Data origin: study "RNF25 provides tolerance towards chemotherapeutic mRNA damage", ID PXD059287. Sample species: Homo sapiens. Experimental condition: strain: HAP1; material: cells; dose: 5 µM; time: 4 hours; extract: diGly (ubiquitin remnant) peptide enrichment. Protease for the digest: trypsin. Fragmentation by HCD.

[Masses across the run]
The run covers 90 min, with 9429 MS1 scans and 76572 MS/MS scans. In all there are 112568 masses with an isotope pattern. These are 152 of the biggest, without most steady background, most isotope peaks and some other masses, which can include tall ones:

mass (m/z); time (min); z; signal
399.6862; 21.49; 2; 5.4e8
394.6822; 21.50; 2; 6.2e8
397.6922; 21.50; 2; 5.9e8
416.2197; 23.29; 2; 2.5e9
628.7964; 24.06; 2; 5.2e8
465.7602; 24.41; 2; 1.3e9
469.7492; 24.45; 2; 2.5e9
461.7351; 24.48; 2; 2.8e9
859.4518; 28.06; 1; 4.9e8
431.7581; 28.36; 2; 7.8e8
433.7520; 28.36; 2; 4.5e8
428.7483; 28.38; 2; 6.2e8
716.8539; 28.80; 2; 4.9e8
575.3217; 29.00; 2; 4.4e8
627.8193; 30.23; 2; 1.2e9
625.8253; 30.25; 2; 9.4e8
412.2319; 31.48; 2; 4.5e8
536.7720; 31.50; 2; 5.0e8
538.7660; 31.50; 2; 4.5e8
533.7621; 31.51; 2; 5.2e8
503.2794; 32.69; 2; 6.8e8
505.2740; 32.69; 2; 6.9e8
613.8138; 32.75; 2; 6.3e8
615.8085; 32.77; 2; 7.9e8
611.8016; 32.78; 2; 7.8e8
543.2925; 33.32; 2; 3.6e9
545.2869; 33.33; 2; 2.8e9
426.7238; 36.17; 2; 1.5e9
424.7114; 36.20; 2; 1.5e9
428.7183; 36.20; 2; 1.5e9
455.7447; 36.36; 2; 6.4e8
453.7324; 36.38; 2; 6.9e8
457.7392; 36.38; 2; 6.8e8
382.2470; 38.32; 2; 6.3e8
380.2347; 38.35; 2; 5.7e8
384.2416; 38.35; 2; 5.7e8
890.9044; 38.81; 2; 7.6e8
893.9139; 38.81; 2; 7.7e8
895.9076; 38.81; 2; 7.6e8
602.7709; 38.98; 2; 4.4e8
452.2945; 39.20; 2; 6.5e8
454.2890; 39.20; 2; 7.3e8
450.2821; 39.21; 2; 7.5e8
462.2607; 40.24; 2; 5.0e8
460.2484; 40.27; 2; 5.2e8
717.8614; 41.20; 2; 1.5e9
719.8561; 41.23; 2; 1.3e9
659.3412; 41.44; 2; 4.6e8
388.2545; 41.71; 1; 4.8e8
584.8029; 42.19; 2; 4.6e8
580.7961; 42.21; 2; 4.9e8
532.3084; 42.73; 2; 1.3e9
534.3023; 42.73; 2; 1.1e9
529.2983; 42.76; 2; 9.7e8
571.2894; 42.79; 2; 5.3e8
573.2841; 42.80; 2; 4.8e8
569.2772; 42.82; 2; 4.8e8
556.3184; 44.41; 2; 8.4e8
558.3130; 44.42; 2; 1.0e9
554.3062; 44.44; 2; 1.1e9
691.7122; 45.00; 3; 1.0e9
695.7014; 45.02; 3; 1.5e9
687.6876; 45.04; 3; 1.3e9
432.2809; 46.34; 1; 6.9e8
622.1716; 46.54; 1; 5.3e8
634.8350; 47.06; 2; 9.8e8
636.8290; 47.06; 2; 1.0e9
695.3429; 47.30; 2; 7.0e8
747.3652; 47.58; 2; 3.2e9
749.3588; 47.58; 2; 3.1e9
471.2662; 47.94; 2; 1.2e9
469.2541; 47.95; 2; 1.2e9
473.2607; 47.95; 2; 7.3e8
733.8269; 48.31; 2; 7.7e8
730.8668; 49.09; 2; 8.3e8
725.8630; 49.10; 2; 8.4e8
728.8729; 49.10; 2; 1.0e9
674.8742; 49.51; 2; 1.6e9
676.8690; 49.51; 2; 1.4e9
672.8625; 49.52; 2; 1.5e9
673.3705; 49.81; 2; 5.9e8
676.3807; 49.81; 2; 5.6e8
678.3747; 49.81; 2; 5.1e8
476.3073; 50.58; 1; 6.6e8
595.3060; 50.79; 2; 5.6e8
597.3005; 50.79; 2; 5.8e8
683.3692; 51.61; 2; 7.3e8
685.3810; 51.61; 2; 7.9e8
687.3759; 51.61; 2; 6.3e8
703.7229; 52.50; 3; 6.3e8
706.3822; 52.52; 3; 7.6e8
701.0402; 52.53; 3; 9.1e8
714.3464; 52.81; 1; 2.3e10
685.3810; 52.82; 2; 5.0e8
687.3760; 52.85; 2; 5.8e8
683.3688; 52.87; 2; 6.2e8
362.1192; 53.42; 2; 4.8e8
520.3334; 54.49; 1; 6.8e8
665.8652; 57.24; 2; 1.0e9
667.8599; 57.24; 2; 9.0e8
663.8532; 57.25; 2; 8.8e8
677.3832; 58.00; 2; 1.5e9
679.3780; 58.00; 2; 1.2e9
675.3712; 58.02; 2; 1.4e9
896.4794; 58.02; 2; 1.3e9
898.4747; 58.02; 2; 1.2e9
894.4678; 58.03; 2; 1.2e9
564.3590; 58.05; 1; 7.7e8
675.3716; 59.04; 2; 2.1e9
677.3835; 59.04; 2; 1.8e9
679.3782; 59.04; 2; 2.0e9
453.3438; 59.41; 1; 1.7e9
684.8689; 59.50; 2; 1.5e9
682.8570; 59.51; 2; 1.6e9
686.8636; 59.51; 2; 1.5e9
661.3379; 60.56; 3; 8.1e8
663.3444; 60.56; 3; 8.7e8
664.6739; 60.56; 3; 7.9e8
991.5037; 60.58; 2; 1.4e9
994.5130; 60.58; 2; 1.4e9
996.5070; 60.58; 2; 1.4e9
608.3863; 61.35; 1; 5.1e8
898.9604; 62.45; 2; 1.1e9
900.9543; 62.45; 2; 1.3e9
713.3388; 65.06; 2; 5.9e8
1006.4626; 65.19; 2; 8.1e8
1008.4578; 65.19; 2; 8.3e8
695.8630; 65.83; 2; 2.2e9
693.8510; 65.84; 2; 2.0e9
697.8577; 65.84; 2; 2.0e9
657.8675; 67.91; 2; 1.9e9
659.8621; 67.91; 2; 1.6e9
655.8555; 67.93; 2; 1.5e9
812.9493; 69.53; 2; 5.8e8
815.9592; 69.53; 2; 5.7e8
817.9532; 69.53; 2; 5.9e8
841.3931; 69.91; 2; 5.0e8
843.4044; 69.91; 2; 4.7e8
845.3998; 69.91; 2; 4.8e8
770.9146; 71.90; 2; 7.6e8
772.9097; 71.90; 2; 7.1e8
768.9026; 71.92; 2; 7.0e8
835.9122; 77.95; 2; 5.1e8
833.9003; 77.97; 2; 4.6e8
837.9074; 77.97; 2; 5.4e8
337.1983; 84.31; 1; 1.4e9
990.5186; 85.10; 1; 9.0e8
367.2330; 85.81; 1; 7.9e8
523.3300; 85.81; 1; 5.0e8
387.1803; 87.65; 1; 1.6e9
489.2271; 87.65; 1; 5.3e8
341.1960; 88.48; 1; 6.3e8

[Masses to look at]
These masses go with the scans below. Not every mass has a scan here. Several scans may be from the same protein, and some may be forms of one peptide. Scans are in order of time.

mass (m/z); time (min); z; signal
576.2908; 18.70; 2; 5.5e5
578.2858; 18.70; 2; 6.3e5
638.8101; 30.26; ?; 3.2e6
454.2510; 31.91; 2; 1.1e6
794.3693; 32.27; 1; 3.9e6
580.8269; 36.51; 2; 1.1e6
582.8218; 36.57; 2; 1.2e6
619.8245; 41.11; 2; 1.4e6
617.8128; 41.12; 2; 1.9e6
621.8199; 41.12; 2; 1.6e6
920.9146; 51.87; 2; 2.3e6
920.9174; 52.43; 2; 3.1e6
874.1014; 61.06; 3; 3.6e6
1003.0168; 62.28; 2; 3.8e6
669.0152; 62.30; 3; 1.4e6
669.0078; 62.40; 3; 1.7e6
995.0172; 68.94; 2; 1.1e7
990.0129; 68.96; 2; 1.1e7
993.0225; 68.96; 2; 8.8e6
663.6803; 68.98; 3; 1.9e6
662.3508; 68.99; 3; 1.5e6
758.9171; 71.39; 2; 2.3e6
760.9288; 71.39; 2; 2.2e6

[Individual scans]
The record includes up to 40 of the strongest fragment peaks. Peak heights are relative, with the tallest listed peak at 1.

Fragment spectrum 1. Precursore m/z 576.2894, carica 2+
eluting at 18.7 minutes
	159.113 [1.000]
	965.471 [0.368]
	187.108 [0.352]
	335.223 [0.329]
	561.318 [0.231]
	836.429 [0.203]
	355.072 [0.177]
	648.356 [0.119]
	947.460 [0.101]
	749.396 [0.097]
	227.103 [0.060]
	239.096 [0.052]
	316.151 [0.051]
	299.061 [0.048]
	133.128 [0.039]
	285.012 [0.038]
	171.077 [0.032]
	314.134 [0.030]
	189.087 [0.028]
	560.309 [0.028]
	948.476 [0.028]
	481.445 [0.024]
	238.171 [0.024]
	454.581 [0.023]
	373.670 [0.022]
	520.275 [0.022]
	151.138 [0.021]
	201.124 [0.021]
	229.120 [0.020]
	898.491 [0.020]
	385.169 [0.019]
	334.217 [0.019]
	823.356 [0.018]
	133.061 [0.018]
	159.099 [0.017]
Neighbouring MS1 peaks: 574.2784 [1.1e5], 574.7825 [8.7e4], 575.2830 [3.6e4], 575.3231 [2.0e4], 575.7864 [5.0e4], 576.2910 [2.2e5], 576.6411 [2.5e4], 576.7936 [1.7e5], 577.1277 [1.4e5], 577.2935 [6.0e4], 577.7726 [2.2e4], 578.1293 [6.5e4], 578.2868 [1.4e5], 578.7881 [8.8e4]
Ions assigned:
151.14,y1 +K[+4.0251]
238.17,y2 +S
335.22,y3 +P
561.32,y5 +PE
648.36,y6 +S
749.40,y7 +T
836.43,y8 +S
965.47,y9 +E
187.11,b2 +SV
316.15,b3 +E
133.13,y1-H2O
947.46,y9-H2O
385.17,b4-H2O
159.11,a2
171.08,int(ST-H2O)
189.09,int(ST)
201.12,int(VE-CO)
227.10,int(PE)
229.12,int(VE)
314.13,int(SPE)
Candidate: SVESTSPEPSK[+4.0251]
Confidence in the match: confident, 99%
Protein: Protein SON (SON, P18583)

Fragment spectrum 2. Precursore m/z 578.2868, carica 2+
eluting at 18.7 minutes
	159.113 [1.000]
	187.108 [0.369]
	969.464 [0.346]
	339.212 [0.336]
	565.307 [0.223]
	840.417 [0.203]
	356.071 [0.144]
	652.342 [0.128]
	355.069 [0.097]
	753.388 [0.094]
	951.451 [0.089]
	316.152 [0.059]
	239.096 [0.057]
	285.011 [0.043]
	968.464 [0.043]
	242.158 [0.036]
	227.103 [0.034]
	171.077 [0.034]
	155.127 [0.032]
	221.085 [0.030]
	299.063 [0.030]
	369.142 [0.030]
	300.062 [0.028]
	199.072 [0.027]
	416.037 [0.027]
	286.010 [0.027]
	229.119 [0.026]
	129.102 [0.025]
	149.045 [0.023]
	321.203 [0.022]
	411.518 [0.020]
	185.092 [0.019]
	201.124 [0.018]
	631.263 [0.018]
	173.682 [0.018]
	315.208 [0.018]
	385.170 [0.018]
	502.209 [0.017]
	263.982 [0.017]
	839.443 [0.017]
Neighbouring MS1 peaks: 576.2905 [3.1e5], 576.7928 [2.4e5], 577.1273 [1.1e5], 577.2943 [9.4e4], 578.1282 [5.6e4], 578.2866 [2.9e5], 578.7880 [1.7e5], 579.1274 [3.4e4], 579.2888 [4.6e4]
Relative to scan 1, this peptide measures about 3.99 Da heavier. The peaks in common include scan 1's b2 and b3. Moved by the same mass: scan 1's y1 to 155.13, y3 to 339.21, y5 to 565.31, y6 to 652.34, y7 to 753.39.
Ions assigned:
155.13,y1 +K[+8.0142]
242.16,y2 +S
339.21,y3 +P
565.31,y5 +PE
652.34,y6 +S
753.39,y7 +T
840.42,y8 +S
969.46,y9 +E
187.11,b2 +SV
316.15,b3 +E
321.20,y3-H2O
951.45,y9-H2O
385.17,b4-H2O
159.11,a2
185.09,int(SP)
201.12,int(VE-CO)
227.10,int(PE)
229.12,int(VE)
Candidate: SVESTSPEPSK[+8.0142]
Confidence in the match: confident, 99%
Protein: Protein SON (SON, P18583)

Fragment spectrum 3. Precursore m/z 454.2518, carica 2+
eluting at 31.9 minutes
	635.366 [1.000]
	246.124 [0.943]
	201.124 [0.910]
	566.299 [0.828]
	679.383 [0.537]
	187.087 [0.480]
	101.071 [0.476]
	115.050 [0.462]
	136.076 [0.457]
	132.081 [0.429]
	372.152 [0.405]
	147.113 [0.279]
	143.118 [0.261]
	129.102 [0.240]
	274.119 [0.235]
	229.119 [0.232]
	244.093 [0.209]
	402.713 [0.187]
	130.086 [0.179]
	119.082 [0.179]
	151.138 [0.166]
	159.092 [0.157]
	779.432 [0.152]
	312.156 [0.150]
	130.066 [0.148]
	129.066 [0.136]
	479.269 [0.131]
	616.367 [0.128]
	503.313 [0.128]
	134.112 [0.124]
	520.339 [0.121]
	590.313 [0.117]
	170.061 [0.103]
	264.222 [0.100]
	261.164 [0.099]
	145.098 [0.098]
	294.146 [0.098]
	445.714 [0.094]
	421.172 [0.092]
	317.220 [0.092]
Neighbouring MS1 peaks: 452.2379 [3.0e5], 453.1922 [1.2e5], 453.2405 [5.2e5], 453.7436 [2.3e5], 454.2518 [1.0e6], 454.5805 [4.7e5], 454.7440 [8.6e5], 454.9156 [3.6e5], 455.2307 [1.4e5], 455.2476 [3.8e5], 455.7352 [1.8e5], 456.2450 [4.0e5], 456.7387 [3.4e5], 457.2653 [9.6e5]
Ions assigned:
479.27,y4
566.30,y5 +S
679.38,y6 +I
229.12,b2 +DL
261.16,y2-NH3
201.12,a2
Candidate: DLISNSPR[+6.0201]
Confidence in the match: leaning, 70%
Not ruled out: GAYEQVIK [doubtful, 15%]
More than one peptide fits the precursor and some of the fragments.
Protein: DNA-directed RNA polymerase II subunit RPB3 (POLR2C, P19387), if the peptide is right

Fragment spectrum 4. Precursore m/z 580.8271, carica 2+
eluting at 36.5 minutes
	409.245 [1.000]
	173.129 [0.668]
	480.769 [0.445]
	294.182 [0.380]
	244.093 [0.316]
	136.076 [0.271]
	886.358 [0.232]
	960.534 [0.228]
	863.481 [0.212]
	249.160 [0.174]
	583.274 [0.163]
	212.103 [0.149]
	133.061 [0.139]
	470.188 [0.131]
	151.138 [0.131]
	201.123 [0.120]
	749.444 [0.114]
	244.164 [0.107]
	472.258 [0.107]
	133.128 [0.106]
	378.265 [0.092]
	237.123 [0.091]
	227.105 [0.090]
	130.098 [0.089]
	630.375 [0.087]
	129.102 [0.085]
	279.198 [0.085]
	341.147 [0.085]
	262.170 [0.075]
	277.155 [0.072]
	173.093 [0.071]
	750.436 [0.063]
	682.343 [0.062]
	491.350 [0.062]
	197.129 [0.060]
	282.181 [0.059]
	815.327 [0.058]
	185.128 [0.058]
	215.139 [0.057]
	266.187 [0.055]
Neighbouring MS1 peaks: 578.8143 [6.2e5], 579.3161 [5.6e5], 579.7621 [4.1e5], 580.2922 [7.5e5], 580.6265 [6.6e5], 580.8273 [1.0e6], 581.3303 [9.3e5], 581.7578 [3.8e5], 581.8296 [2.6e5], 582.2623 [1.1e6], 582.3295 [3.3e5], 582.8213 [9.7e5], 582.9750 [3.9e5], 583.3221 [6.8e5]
Ions assigned:
151.14,y1 +K[+4.0251]
279.20,y2 +Q
378.27,y3 +V
491.35,y4 +I
863.48,y7 +NEE
960.53,y8 +P
480.77,y8++
201.12,b2 +SL
133.13,y1-H2O
262.17,y2-NH3
472.26,y8-NH3++
173.13,a2
341.15,int(PNE)
470.19,int(PNEE)
583.27,int(PNEEI)
682.34,int(PNEEIV)
Candidate: SLPNEEIVQK[+4.0251]
Confidence in the match: confident, 99%
Protein: Protein SON (SON, P18583)

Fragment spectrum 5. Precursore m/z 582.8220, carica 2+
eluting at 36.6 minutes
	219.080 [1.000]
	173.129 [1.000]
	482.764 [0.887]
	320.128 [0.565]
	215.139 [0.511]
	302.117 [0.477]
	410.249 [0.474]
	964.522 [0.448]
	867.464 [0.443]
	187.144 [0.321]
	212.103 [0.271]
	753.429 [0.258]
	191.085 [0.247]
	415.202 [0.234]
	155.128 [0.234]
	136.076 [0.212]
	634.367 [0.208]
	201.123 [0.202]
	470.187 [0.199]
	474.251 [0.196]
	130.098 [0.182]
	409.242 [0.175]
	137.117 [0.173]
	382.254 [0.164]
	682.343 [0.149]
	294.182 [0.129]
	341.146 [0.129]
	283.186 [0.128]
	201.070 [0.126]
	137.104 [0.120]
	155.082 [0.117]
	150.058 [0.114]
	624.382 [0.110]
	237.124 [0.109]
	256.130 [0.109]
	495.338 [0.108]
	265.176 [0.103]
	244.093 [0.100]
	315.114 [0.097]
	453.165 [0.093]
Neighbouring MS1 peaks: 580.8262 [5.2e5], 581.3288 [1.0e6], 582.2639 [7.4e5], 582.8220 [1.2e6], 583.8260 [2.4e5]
Against scan 4, the neutral mass is about 3.99 Da heavier. Shared peaks include that scan's b2. Shifted by that mass: scan 4's y1 to 155.13, y2 to 283.19, y3 to 382.25, y4 to 495.34, y7 to 867.46.
Ions assigned:
155.13,y1 +K[+8.0142]
283.19,y2 +Q
382.25,y3 +V
495.34,y4 +I
624.38,y5 +E
753.43,y6 +E
867.46,y7 +N
964.52,y8 +P
482.76,y8++
201.12,b2 +SL
137.12,y1-H2O
265.18,y2-H2O
474.25,y8-NH3++
173.13,a2
341.15,int(PNE)
470.19,int(PNEE)
682.34,int(PNEEIV)
Candidate: SLPNEEIVQK[+8.0142]
Confidence in the match: confident, 99%
Protein: Protein SON (SON, P18583)

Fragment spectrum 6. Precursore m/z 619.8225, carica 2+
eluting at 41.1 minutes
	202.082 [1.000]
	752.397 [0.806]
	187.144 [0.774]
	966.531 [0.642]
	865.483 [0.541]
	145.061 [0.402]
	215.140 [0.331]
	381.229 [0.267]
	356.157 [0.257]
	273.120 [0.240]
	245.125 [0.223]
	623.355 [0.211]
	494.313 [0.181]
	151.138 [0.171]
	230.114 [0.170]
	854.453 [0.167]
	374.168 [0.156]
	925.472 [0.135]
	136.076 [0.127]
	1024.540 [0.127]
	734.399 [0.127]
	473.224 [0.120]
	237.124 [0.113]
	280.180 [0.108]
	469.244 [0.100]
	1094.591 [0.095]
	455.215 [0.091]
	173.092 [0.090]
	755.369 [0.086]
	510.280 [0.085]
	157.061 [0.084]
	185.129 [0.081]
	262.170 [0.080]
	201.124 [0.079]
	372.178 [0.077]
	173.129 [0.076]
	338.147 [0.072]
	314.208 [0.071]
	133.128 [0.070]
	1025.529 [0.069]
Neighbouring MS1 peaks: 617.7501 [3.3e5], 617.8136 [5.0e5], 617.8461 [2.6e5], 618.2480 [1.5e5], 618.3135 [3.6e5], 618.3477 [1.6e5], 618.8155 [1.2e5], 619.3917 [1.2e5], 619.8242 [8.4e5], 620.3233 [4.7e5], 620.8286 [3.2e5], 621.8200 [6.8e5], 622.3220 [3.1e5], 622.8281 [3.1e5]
Ions assigned:
151.14,y1 +K[+4.0251]
280.18,y2 +E
381.23,y3 +T
494.31,y4 +L
623.36,y5 +E
752.40,y6 +E
865.48,y7 +I
966.53,y8 +T
1094.59,y10 +GA
145.06,b2 +SG
202.08,b3 +G
273.12,b4 +A
374.17,b5 +T
133.13,y1-H2O
262.17,y2-H2O
510.28,y9-H2O++
356.16,b5-H2O
469.24,b6-H2O
245.13,a4
173.09,int(AT)
187.14,int(TI-CO)
215.14,int(TI)
230.11,int(GAT)
372.18,int(IEE)
473.22,int(TIEE)
Candidate: SGGATIEELTEK[+4.0251]
Confidence in the match: confident, 99%
Protein: Protein SON (SON, P18583)

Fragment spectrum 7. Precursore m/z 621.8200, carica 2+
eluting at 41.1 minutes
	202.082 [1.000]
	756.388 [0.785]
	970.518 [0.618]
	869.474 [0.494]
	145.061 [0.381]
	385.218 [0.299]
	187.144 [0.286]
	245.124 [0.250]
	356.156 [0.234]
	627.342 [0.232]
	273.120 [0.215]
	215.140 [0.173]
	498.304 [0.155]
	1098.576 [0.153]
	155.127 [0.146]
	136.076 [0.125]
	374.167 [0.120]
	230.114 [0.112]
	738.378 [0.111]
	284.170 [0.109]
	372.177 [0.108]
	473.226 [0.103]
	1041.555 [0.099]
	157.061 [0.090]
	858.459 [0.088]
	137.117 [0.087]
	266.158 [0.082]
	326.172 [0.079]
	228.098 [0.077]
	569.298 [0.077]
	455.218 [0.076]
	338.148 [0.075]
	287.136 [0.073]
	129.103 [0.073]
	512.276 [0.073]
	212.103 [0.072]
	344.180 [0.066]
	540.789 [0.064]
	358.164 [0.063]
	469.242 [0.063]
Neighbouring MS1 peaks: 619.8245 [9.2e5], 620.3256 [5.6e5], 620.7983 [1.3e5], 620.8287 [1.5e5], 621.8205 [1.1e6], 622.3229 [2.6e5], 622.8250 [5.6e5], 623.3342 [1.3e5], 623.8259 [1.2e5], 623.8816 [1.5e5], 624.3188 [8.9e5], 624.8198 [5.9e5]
Compared with scan 6, this peptide measures about 4.00 Da heavier. Recurring here: that scan's b2, b3, b4 and b5. Shifted by that mass: that scan's y1 to 155.13, y2 to 284.17, y3 to 385.22, y4 to 498.30, y5 to 627.34.
Ions assigned:
155.13,y1 +K[+8.0142]
284.17,y2 +E
385.22,y3 +T
498.30,y4 +L
627.34,y5 +E
756.39,y6 +E
869.47,y7 +I
970.52,y8 +T
1041.56,y9 +A
1098.58,y10 +G
145.06,b2 +SG
202.08,b3 +G
273.12,b4 +A
374.17,b5 +T
137.12,y1-H2O
266.16,y2-H2O
738.38,y6-H2O
512.28,y9-H2O++
540.79,y10-H2O++
569.30,y11-H2O++
356.16,b5-H2O
469.24,b6-H2O
245.12,a4
187.14,int(TI-CO)
212.10,int(GAT-H2O)
215.14,int(TI)
230.11,int(GAT)
287.14,int(GGAT)
326.17,int(TIE-H2O)
344.18,int(TIE)
372.18,int(IEE)
473.23,int(TIEE)
Candidate: SGGATIEELTEK[+8.0142]
Confidence in the match: confident, 99%
Protein: Protein SON (SON, P18583)

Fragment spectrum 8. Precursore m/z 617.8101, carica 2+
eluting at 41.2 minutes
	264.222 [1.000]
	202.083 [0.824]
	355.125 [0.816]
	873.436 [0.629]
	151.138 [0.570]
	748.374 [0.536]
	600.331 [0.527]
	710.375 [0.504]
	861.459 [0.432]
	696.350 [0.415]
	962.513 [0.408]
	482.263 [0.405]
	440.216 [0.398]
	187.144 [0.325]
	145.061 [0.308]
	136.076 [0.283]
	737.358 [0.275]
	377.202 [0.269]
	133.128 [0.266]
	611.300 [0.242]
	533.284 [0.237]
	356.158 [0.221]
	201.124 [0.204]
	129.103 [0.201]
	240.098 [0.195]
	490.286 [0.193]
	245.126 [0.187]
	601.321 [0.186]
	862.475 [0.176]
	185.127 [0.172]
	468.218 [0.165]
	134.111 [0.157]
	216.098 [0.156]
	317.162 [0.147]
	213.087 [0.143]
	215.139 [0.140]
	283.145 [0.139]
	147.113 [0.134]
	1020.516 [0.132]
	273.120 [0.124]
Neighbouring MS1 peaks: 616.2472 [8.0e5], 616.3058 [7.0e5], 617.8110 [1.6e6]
Against scan 6, the neutral mass is about 4.02 Da lighter. Shared peaks include that scan's b2, b3 and b4. Moved by the same mass: scan 6's y1 to 147.11, y3 to 377.20, y4 to 490.29, y6 to 748.37, y7 to 861.46.
Ions assigned:
147.11,y1 +K
377.20,y3 +TE
490.29,y4 +L
748.37,y6 +EE
861.46,y7 +I
962.51,y8 +T
145.06,b2 +SG
202.08,b3 +G
273.12,b4 +A
129.10,y1-H2O
601.32,y5-H2O
356.16,b5-H2O
245.13,a4
Candidate: SGGATIEELTEK
Confidence in the match: confident, 99%
Protein: Protein SON (SON, P18583)

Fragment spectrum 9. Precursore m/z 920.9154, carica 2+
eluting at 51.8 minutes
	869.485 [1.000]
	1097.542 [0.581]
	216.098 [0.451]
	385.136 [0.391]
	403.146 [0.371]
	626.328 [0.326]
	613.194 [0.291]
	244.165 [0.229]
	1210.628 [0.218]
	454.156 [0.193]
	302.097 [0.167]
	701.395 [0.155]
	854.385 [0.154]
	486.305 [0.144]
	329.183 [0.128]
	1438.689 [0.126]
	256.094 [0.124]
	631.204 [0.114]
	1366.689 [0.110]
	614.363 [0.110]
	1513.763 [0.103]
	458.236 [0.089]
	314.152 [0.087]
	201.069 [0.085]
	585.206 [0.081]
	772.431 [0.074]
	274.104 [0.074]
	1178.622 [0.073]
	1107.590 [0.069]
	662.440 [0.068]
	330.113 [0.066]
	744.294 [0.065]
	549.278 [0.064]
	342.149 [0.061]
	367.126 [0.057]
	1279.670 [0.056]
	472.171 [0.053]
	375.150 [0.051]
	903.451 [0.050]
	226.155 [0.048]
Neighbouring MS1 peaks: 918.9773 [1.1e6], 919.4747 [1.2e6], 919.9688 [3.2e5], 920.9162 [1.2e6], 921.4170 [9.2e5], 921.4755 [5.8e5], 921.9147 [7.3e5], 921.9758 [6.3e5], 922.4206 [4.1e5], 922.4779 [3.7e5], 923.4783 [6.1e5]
Ions assigned:
244.17,y2 +PK
486.31,y3 +K[+114.0429]
614.36,y5 +GA
701.40,y6 +S
772.43,y7 +A
869.49,y8 +P
1097.54,y9 +C[+125.0477]
549.28,y9++
1210.63,y10 +L
1438.69,y11 +C[+125.0477]
302.10,b3 +[+42.0106]-SGD
403.15,b4 +T
631.20,b5 +C[+125.0477]
744.29,b6 +L
226.16,y2-H2O
385.14,b4-H2O
613.19,b5-H2O
274.10,a3
375.15,a4
216.10,int(ASG)
314.15,int(C[+125.0477]L-CO)
330.11,int(TC[+125.0477])
342.15,int(C[+125.0477]L)
458.24,int(SGAK[+114.0429])
626.33,int(PASGAK[+114.0429])
Candidate: [+42.0106]-SGDTC[+125.0477]LC[+125.0477]PASGAK[+114.0429]PK
Confidence in the match: fairly confident, 90%
Protein: BTB/POZ domain-containing adapter for CUL3-mediated RhoA degradation protein 2 (TNFAIP1, Q13829)

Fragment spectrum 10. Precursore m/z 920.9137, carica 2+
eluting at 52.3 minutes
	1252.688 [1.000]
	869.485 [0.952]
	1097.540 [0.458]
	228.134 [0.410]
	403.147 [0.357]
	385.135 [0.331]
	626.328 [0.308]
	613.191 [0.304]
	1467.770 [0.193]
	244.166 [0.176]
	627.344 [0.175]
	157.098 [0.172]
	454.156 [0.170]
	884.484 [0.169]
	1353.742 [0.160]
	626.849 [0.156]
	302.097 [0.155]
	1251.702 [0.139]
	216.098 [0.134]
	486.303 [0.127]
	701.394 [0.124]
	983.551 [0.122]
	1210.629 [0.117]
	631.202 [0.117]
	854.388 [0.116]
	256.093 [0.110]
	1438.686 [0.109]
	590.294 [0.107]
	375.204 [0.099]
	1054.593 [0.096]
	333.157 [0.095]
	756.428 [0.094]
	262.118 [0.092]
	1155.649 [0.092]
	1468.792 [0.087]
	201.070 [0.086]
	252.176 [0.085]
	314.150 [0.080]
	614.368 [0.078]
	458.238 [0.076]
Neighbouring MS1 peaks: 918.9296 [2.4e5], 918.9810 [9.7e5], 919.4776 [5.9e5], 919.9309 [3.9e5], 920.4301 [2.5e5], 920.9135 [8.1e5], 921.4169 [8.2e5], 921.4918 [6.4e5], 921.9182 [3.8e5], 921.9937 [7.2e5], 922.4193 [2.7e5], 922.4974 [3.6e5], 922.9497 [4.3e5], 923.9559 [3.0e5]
Same precursor as scan 9. Recurring here: scan 9's y2, y3, y5, y6, y8, y9, y10 and y11.
Ions assigned:
244.17,y2 +PK
486.30,y3 +K[+114.0429]
614.37,y5 +GA
701.39,y6 +S
869.49,y8 +PA
1097.54,y9 +C[+125.0477]
1210.63,y10 +L
1438.69,y11 +C[+125.0477]
302.10,b3 +[+42.0106]-SGD
403.15,b4 +T
631.20,b5 +C[+125.0477]
385.14,b4-H2O
613.19,b5-H2O
216.10,int(ASG)
458.24,int(SGAK[+114.0429])
626.33,int(PASGAK[+114.0429])
Candidate: [+42.0106]-SGDTC[+125.0477]LC[+125.0477]PASGAK[+114.0429]PK
Confidence in the match: fairly confident, 90%
Protein: BTB/POZ domain-containing adapter for CUL3-mediated RhoA degradation protein 2 (TNFAIP1, Q13829)

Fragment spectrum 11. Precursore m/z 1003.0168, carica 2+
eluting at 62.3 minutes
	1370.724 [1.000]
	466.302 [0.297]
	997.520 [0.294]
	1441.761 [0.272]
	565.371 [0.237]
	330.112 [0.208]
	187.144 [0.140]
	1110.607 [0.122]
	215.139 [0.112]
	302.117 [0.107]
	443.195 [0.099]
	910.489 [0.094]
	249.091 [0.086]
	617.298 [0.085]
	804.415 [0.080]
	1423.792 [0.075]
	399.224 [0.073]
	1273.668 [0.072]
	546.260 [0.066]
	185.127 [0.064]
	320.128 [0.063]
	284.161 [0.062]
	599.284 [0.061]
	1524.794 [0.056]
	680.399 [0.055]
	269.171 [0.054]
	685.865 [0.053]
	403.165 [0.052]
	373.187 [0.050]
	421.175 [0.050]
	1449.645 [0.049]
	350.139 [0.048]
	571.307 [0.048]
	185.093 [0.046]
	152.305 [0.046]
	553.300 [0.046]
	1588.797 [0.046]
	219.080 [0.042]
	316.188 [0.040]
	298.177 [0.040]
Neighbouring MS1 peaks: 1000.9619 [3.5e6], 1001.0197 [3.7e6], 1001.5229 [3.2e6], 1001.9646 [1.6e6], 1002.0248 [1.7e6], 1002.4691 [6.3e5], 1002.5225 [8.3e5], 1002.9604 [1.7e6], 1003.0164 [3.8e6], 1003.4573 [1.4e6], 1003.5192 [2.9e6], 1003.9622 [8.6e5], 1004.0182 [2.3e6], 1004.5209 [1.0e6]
Ions assigned:
185.13,y1 +R[+10.0083]
466.30,y4 +PLA
565.37,y5 +V
680.40,y6 +D
910.49,y8 +TE
997.52,y9 +S
1110.61,y10 +L
1273.67,y11 +Y
1370.72,y12 +P
685.87,y12++
1441.76,y13 +A
1588.80,y14 +M[+15.9949]
215.14,b2 +TL
316.19,b3 +T
1524.79,y14-CH4SO
298.18,b3-H2O
399.22,b4-H2O
546.26,b5-H2O
571.31,b6-CH4SO
617.30,b6-H2O
187.14,a2
219.08,int(M[+15.9949]A)
249.09,int(TM[+15.9949])
302.12,int(TM[+15.9949]A-H2O)
320.13,int(TM[+15.9949]A)
350.14,int(TTM[+15.9949])
421.18,int(TTM[+15.9949]A)
Candidate: TLTTM[+15.9949]APYLSTEDVPLAR[+10.0083]
Confidence in the match: confident, 99%
Protein: Importin-4 (IPO4, Q8TEX9)

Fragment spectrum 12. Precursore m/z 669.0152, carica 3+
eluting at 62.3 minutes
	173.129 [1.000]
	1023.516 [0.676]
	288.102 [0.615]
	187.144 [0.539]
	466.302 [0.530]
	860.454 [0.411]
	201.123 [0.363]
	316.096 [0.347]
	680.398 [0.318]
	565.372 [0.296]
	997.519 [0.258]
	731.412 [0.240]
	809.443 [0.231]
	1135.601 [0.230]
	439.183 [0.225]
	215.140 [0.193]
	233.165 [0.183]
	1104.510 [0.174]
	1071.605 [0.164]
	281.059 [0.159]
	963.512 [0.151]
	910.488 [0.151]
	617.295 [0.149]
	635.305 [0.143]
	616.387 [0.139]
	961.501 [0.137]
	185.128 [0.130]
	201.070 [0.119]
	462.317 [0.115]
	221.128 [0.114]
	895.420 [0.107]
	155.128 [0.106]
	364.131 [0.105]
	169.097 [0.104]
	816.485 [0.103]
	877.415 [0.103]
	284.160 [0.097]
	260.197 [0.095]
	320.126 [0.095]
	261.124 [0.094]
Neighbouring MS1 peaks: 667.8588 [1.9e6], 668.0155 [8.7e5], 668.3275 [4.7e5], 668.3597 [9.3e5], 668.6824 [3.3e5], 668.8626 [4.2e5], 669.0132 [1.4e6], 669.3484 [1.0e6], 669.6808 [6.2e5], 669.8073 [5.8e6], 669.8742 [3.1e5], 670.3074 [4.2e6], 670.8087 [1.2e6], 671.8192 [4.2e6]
Same neutral mass as scan 11, in a different charge state and at about the same time. The peaks in common include scan 11's b2, y1, y4, y5, y6, y8 and y9.
Ions assigned:
185.13,y1 +R[+10.0083]
466.30,y4 +PLA
565.37,y5 +V
680.40,y6 +D
809.44,y7 +E
910.49,y8 +T
997.52,y9 +S
215.14,b2 +TL
635.31,b6
895.42,b8 +PY
617.30,b6-H2O
877.42,b8-H2O
187.14,a2
320.13,int(TM[+15.9949]A)
Candidate: TLTTM[+15.9949]APYLSTEDVPLAR[+10.0083]
Confidence in the match: confident, 99%
Protein: Importin-4 (IPO4, Q8TEX9)

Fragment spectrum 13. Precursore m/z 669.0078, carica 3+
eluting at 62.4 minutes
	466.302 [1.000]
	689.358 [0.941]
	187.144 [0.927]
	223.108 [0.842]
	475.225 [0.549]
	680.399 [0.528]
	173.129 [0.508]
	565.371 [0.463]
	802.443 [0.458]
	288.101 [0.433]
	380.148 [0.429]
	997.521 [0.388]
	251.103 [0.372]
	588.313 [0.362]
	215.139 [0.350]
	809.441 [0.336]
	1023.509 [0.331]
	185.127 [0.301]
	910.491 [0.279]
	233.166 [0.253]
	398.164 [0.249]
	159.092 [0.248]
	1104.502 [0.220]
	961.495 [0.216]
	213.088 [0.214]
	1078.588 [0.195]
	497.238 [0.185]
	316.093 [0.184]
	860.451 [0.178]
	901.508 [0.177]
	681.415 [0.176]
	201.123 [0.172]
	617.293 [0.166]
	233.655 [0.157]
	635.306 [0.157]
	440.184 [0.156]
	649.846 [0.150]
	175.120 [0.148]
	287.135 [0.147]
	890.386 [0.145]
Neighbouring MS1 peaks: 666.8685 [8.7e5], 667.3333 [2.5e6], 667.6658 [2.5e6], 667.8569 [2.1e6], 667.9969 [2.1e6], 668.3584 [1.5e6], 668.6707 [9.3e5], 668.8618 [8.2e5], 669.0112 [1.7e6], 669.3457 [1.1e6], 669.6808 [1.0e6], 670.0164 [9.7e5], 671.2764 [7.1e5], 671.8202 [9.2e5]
The same neutral mass as scan 11, at another charge and at about the same time. The peaks in common include scan 11's b2, y1, y4, y5, y6, y8 and y9.
Ions assigned:
185.13,y1 +R[+10.0083]
466.30,y4 +PLA
233.66,y4++
565.37,y5 +V
680.40,y6 +D
809.44,y7 +E
910.49,y8 +T
997.52,y9 +S
215.14,b2 +TL
635.31,b6
617.29,b6-H2O
187.14,a2
Candidate: TLTTM[+15.9949]APYLSTEDVPLAR[+10.0083]
Confidence in the match: fairly confident, 90%
Protein: Importin-4 (IPO4, Q8TEX9)

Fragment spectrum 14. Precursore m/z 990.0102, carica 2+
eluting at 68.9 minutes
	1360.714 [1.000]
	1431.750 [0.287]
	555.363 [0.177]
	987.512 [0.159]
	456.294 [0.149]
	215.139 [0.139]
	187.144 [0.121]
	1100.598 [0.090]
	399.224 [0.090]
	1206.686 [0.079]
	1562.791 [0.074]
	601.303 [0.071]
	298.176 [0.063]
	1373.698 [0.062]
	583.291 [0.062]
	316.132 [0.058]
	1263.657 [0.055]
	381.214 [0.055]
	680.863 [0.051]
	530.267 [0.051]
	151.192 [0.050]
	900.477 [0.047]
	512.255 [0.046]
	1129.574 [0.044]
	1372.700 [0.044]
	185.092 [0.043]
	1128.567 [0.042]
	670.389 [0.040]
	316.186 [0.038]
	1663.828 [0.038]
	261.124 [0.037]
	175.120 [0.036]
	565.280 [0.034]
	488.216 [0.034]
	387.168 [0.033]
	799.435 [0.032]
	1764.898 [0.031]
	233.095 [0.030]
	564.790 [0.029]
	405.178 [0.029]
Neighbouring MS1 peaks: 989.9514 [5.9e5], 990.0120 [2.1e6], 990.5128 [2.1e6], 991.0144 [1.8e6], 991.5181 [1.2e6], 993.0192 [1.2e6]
Compared with scan 11, the neutral mass is about 26.01 Da lighter. Shared peaks include that scan's b2 and b3. Shifted by that mass: that scan's y14 to 1562.79.
Ions assigned:
175.12,y1 +R
456.29,y4 +PLA
555.36,y5 +V
670.39,y6 +D
799.44,y7 +E
900.48,y8 +T
987.51,y9 +S
1100.60,y10 +L
1263.66,y11 +Y
1360.71,y12 +P
680.86,y12++
1431.75,y13 +A
1562.79,y14 +M
1663.83,y15 +T
1764.90,y16 +T
215.14,b2 +TL
316.19,b3 +T
298.18,b3-H2O
399.22,b4-H2O
530.27,b5-H2O
601.30,b6-H2O
187.14,a2
233.10,int(TM)
261.12,int(PY)
405.18,int(TTMA)
Candidate: TLTTMAPYLSTEDVPLAR
Confidence in the match: confident, 99%
Protein: Importin-4 (IPO4, Q8TEX9)

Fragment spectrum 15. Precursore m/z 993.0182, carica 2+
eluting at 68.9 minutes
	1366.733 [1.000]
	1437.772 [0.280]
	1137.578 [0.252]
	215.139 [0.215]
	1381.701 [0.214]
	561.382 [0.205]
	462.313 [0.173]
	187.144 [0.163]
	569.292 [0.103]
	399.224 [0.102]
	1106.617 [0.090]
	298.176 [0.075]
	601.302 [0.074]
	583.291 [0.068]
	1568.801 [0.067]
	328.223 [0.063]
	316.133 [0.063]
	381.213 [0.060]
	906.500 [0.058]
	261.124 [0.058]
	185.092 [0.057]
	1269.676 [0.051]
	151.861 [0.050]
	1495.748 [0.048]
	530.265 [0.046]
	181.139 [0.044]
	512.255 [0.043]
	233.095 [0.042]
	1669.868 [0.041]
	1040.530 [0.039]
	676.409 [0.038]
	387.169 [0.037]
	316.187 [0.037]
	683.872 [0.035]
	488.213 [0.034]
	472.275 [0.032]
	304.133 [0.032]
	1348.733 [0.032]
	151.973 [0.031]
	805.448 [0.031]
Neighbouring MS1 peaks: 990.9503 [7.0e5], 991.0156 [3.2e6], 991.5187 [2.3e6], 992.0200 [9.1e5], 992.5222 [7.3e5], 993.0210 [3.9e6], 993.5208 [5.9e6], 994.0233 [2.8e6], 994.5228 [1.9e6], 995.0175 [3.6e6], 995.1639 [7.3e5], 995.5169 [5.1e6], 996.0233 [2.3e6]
Compared with scan 14, this peptide measures about 6.02 Da heavier. The peaks in common include scan 14's b2 and b3. Shifted by that mass: that scan's y1 to 181.14, y4 to 462.31, y5 to 561.38, y6 to 676.41, y7 to 805.45.
Ions assigned:
181.14,y1 +R[+6.0201]
462.31,y4 +PLA
561.38,y5 +V
676.41,y6 +D
805.45,y7 +E
906.50,y8 +T
1106.62,y10 +LS
1269.68,y11 +Y
1366.73,y12 +P
683.87,y12++
1437.77,y13 +A
1568.80,y14 +M
1669.87,y15 +T
215.14,b2 +TL
316.19,b3 +T
1348.73,y12-H2O
298.18,b3-H2O
399.22,b4-H2O
530.27,b5-H2O
601.30,b6-H2O
187.14,a2
233.10,int(TM)
261.12,int(PY)
304.13,int(TMA)
Candidate: TLTTMAPYLSTEDVPLAR[+6.0201]
Confidence in the match: confident, 99%
Protein: Importin-4 (IPO4, Q8TEX9)

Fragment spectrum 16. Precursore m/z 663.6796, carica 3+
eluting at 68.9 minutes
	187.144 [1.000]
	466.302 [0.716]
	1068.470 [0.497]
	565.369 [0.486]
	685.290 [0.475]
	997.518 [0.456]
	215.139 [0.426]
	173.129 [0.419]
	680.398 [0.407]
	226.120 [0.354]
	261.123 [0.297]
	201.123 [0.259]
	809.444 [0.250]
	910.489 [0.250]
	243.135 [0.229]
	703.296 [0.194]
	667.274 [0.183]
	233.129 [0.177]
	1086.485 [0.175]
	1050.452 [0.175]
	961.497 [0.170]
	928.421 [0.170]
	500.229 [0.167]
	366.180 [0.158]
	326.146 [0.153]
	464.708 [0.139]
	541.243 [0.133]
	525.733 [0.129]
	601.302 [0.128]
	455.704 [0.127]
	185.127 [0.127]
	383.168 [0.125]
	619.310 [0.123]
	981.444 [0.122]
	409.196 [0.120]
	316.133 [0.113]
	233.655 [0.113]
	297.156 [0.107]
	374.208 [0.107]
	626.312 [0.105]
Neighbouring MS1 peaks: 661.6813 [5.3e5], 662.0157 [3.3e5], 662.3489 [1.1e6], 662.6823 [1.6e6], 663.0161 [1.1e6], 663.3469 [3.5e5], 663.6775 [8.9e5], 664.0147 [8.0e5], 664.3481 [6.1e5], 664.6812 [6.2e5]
Compared with scan 14, the neutral mass is about 10.01 Da heavier. The peaks in common include that scan's b2. Moved by the same mass: scan 14's y1 to 185.13, y4 to 466.30, y5 to 565.37, y6 to 680.40, y7 to 809.44.
Ions assigned:
185.13,y1 +R[+10.0083]
466.30,y4 +PLA
233.66,y4++
565.37,y5 +V
680.40,y6 +D
809.44,y7 +E
910.49,y8 +T
997.52,y9 +S
215.14,b2 +TL
619.31,b6
601.30,b6-H2O
187.14,a2
173.13,int(LS-CO)
201.12,int(LS)
233.13,int(PY-CO)
261.12,int(PY)
374.21,int(PYL)
Candidate: TLTTMAPYLSTEDVPLAR[+10.0083]
Confidence in the match: confident, 99%
Protein: Importin-4 (IPO4, Q8TEX9)

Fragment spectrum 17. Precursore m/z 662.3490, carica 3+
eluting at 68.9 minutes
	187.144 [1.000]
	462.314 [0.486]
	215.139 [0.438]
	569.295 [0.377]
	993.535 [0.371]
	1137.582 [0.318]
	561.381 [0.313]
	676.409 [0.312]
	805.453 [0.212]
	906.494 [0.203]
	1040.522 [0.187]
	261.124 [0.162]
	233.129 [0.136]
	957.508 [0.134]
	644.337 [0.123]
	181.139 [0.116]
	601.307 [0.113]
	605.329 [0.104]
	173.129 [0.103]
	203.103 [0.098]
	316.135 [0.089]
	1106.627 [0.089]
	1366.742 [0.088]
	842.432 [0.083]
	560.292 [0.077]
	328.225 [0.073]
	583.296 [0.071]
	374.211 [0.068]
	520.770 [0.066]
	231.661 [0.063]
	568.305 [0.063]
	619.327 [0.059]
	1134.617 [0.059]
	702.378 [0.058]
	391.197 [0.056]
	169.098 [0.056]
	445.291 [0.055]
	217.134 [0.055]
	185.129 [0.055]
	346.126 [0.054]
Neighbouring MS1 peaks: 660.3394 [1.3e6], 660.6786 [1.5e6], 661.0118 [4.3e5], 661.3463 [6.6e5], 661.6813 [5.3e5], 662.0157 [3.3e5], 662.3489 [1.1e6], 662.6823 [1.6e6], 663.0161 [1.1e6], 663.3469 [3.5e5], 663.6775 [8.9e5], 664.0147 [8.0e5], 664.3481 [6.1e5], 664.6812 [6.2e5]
The same neutral mass as scan 15, in a different charge state and at about the same time. Shared peaks include that scan's y1, y4, y5, y6, y7, y8, y10 and y12.
Ions assigned:
181.14,y1 +R[+6.0201]
462.31,y4 +PLA
231.66,y4++
561.38,y5 +V
676.41,y6 +D
805.45,y7 +E
906.49,y8 +T
993.54,y9 +S
1106.63,y10 +L
1366.74,y12 +PY
215.14,b2 +TL
445.29,y4-NH3
601.31,b6-H2O
187.14,a2
169.10,int(AP)
185.13,int(LA)
203.10,int(TT)
233.13,int(PY-CO)
261.12,int(PY)
346.13,int(TED)
374.21,int(PYL)
Candidate: TLTTMAPYLSTEDVPLAR[+6.0201]
Confidence in the match: confident, 99%
Protein: Importin-4 (IPO4, Q8TEX9)

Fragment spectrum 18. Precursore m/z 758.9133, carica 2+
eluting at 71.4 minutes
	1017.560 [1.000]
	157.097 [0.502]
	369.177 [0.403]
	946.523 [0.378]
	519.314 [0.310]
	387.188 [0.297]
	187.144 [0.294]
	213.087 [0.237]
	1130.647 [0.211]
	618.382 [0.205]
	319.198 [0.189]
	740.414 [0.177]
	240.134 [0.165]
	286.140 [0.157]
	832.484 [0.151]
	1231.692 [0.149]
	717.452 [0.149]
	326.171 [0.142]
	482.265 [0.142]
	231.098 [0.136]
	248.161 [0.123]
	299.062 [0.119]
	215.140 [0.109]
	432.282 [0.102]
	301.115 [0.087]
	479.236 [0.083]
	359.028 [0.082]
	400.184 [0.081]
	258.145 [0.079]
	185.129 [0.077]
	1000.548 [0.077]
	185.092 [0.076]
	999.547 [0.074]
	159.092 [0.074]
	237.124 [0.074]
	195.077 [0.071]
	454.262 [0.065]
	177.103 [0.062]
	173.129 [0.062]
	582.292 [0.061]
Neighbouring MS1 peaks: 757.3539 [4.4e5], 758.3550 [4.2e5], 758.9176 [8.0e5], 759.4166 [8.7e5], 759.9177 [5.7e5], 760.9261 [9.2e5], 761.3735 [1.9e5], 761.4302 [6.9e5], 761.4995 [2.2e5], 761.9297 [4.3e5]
Ions assigned:
248.16,y2 +TK
319.20,y3 +A
432.28,y4 +L
519.31,y5 +S
618.38,y6 +V
717.45,y7 +V
832.48,y8 +D
946.52,y9 +N
1017.56,y10 +A
1130.65,y11 +I
1231.69,y12 +T
157.10,b2 +GV
286.14,b3 +E
387.19,b4 +T
999.55,y10-H2O
369.18,b4-H2O
482.27,b5-H2O
258.15,a3
185.13,int(IA)
187.14,int(TI-CO)
213.09,int(ET-H2O)
215.14,int(TI)
231.10,int(ET)
301.12,int(AND)
400.18,int(ANDV)
1000.55,y10-H2O iso1
Candidate: GVETIANDVVSLATK
Confidence in the match: confident, 99%
Protein: Dihydrolipoyllysine-residue acetyltransferase component of pyruvate dehydrogenase complex, mitochondrial (DLAT, P10515)

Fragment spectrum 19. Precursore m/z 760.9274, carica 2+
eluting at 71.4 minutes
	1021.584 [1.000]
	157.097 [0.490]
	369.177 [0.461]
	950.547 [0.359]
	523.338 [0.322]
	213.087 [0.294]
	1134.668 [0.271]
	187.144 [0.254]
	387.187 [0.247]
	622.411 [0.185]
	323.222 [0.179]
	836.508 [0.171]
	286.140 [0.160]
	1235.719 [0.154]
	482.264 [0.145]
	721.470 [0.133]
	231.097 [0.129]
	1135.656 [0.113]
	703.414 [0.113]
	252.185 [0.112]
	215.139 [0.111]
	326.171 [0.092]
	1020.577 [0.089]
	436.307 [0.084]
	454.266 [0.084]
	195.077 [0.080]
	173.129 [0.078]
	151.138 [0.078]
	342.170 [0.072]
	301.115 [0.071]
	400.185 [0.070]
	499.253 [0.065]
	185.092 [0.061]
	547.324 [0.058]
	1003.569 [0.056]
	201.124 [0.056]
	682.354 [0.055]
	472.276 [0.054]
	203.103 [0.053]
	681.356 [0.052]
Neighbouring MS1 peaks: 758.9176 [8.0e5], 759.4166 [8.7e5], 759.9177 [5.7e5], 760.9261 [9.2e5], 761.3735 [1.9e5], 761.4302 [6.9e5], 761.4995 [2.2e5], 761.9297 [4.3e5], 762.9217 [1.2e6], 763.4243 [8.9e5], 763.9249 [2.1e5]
Relative to scan 18, this peptide measures about 4.03 Da heavier. The peaks in common include that scan's b2, b3 and b4. Shifted by that mass: scan 18's y2 to 252.19, y3 to 323.22, y4 to 436.31, y5 to 523.34, y6 to 622.41.
Ions assigned:
151.14,y1 +K[+4.0251]
252.19,y2 +T
323.22,y3 +A
436.31,y4 +L
523.34,y5 +S
622.41,y6 +V
721.47,y7 +V
836.51,y8 +D
950.55,y9 +N
1021.58,y10 +A
1134.67,y11 +I
1235.72,y12 +T
157.10,b2 +GV
286.14,b3 +E
387.19,b4 +T
1003.57,y10-H2O
369.18,b4-H2O
482.26,b5-H2O
173.13,int(SL-CO)
187.14,int(TI-CO)
201.12,int(SL)
203.10,int(ET-CO)
213.09,int(ET-H2O)
215.14,int(TI)
231.10,int(ET)
301.12,int(AND)
400.19,int(ANDV)
Candidate: GVETIANDVVSLATK[+4.0251]
Confidence in the match: confident, 99%
Protein: Dihydrolipoyllysine-residue acetyltransferase component of pyruvate dehydrogenase complex, mitochondrial (DLAT, P10515)

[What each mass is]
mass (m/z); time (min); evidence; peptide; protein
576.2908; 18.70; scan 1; SVESTSPEPSK[+4.0251]; SON
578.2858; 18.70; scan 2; SVESTSPEPSK[+8.0142]; SON
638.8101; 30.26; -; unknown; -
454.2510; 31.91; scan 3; DLISNSPR[+6.0201] (uncertain); POLR2C, if the peptide is right
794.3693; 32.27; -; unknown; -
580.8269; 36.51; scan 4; SLPNEEIVQK[+4.0251]; SON
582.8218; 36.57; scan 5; SLPNEEIVQK[+8.0142]; SON
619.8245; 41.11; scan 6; SGGATIEELTEK[+4.0251]; SON
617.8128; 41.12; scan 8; SGGATIEELTEK; SON
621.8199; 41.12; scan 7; SGGATIEELTEK[+8.0142]; SON
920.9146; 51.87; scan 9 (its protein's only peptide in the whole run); [+42.0106]-SGDTC[+125.0477]LC[+125.0477]PASGAK[+114.0429]PK; TNFAIP1 (rests on one peptide)
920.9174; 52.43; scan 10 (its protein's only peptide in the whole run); [+42.0106]-SGDTC[+125.0477]LC[+125.0477]PASGAK[+114.0429]PK; TNFAIP1 (rests on one peptide)
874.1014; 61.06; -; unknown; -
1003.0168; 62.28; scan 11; TLTTM[+15.9949]APYLSTEDVPLAR[+10.0083]; IPO4
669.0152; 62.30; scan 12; TLTTM[+15.9949]APYLSTEDVPLAR[+10.0083]; IPO4
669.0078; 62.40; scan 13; TLTTM[+15.9949]APYLSTEDVPLAR[+10.0083]; IPO4
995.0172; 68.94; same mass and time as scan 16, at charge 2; TLTTMAPYLSTEDVPLAR[+10.0083]; IPO4
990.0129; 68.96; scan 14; TLTTMAPYLSTEDVPLAR; IPO4
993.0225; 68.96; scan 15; TLTTMAPYLSTEDVPLAR[+6.0201]; IPO4
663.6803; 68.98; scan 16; TLTTMAPYLSTEDVPLAR[+10.0083]; IPO4
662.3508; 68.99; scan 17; TLTTMAPYLSTEDVPLAR[+6.0201]; IPO4
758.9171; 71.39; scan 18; GVETIANDVVSLATK; DLAT
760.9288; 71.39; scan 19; GVETIANDVVSLATK[+4.0251]; DLAT

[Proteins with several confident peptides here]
- Scans 1, 2, 4, 5, 6, 7 and 8: 3 peptides of Protein SON (SON, P18583). These scans cover residues 55-64, 278-288 and 2097-2108 of its 2426 residues.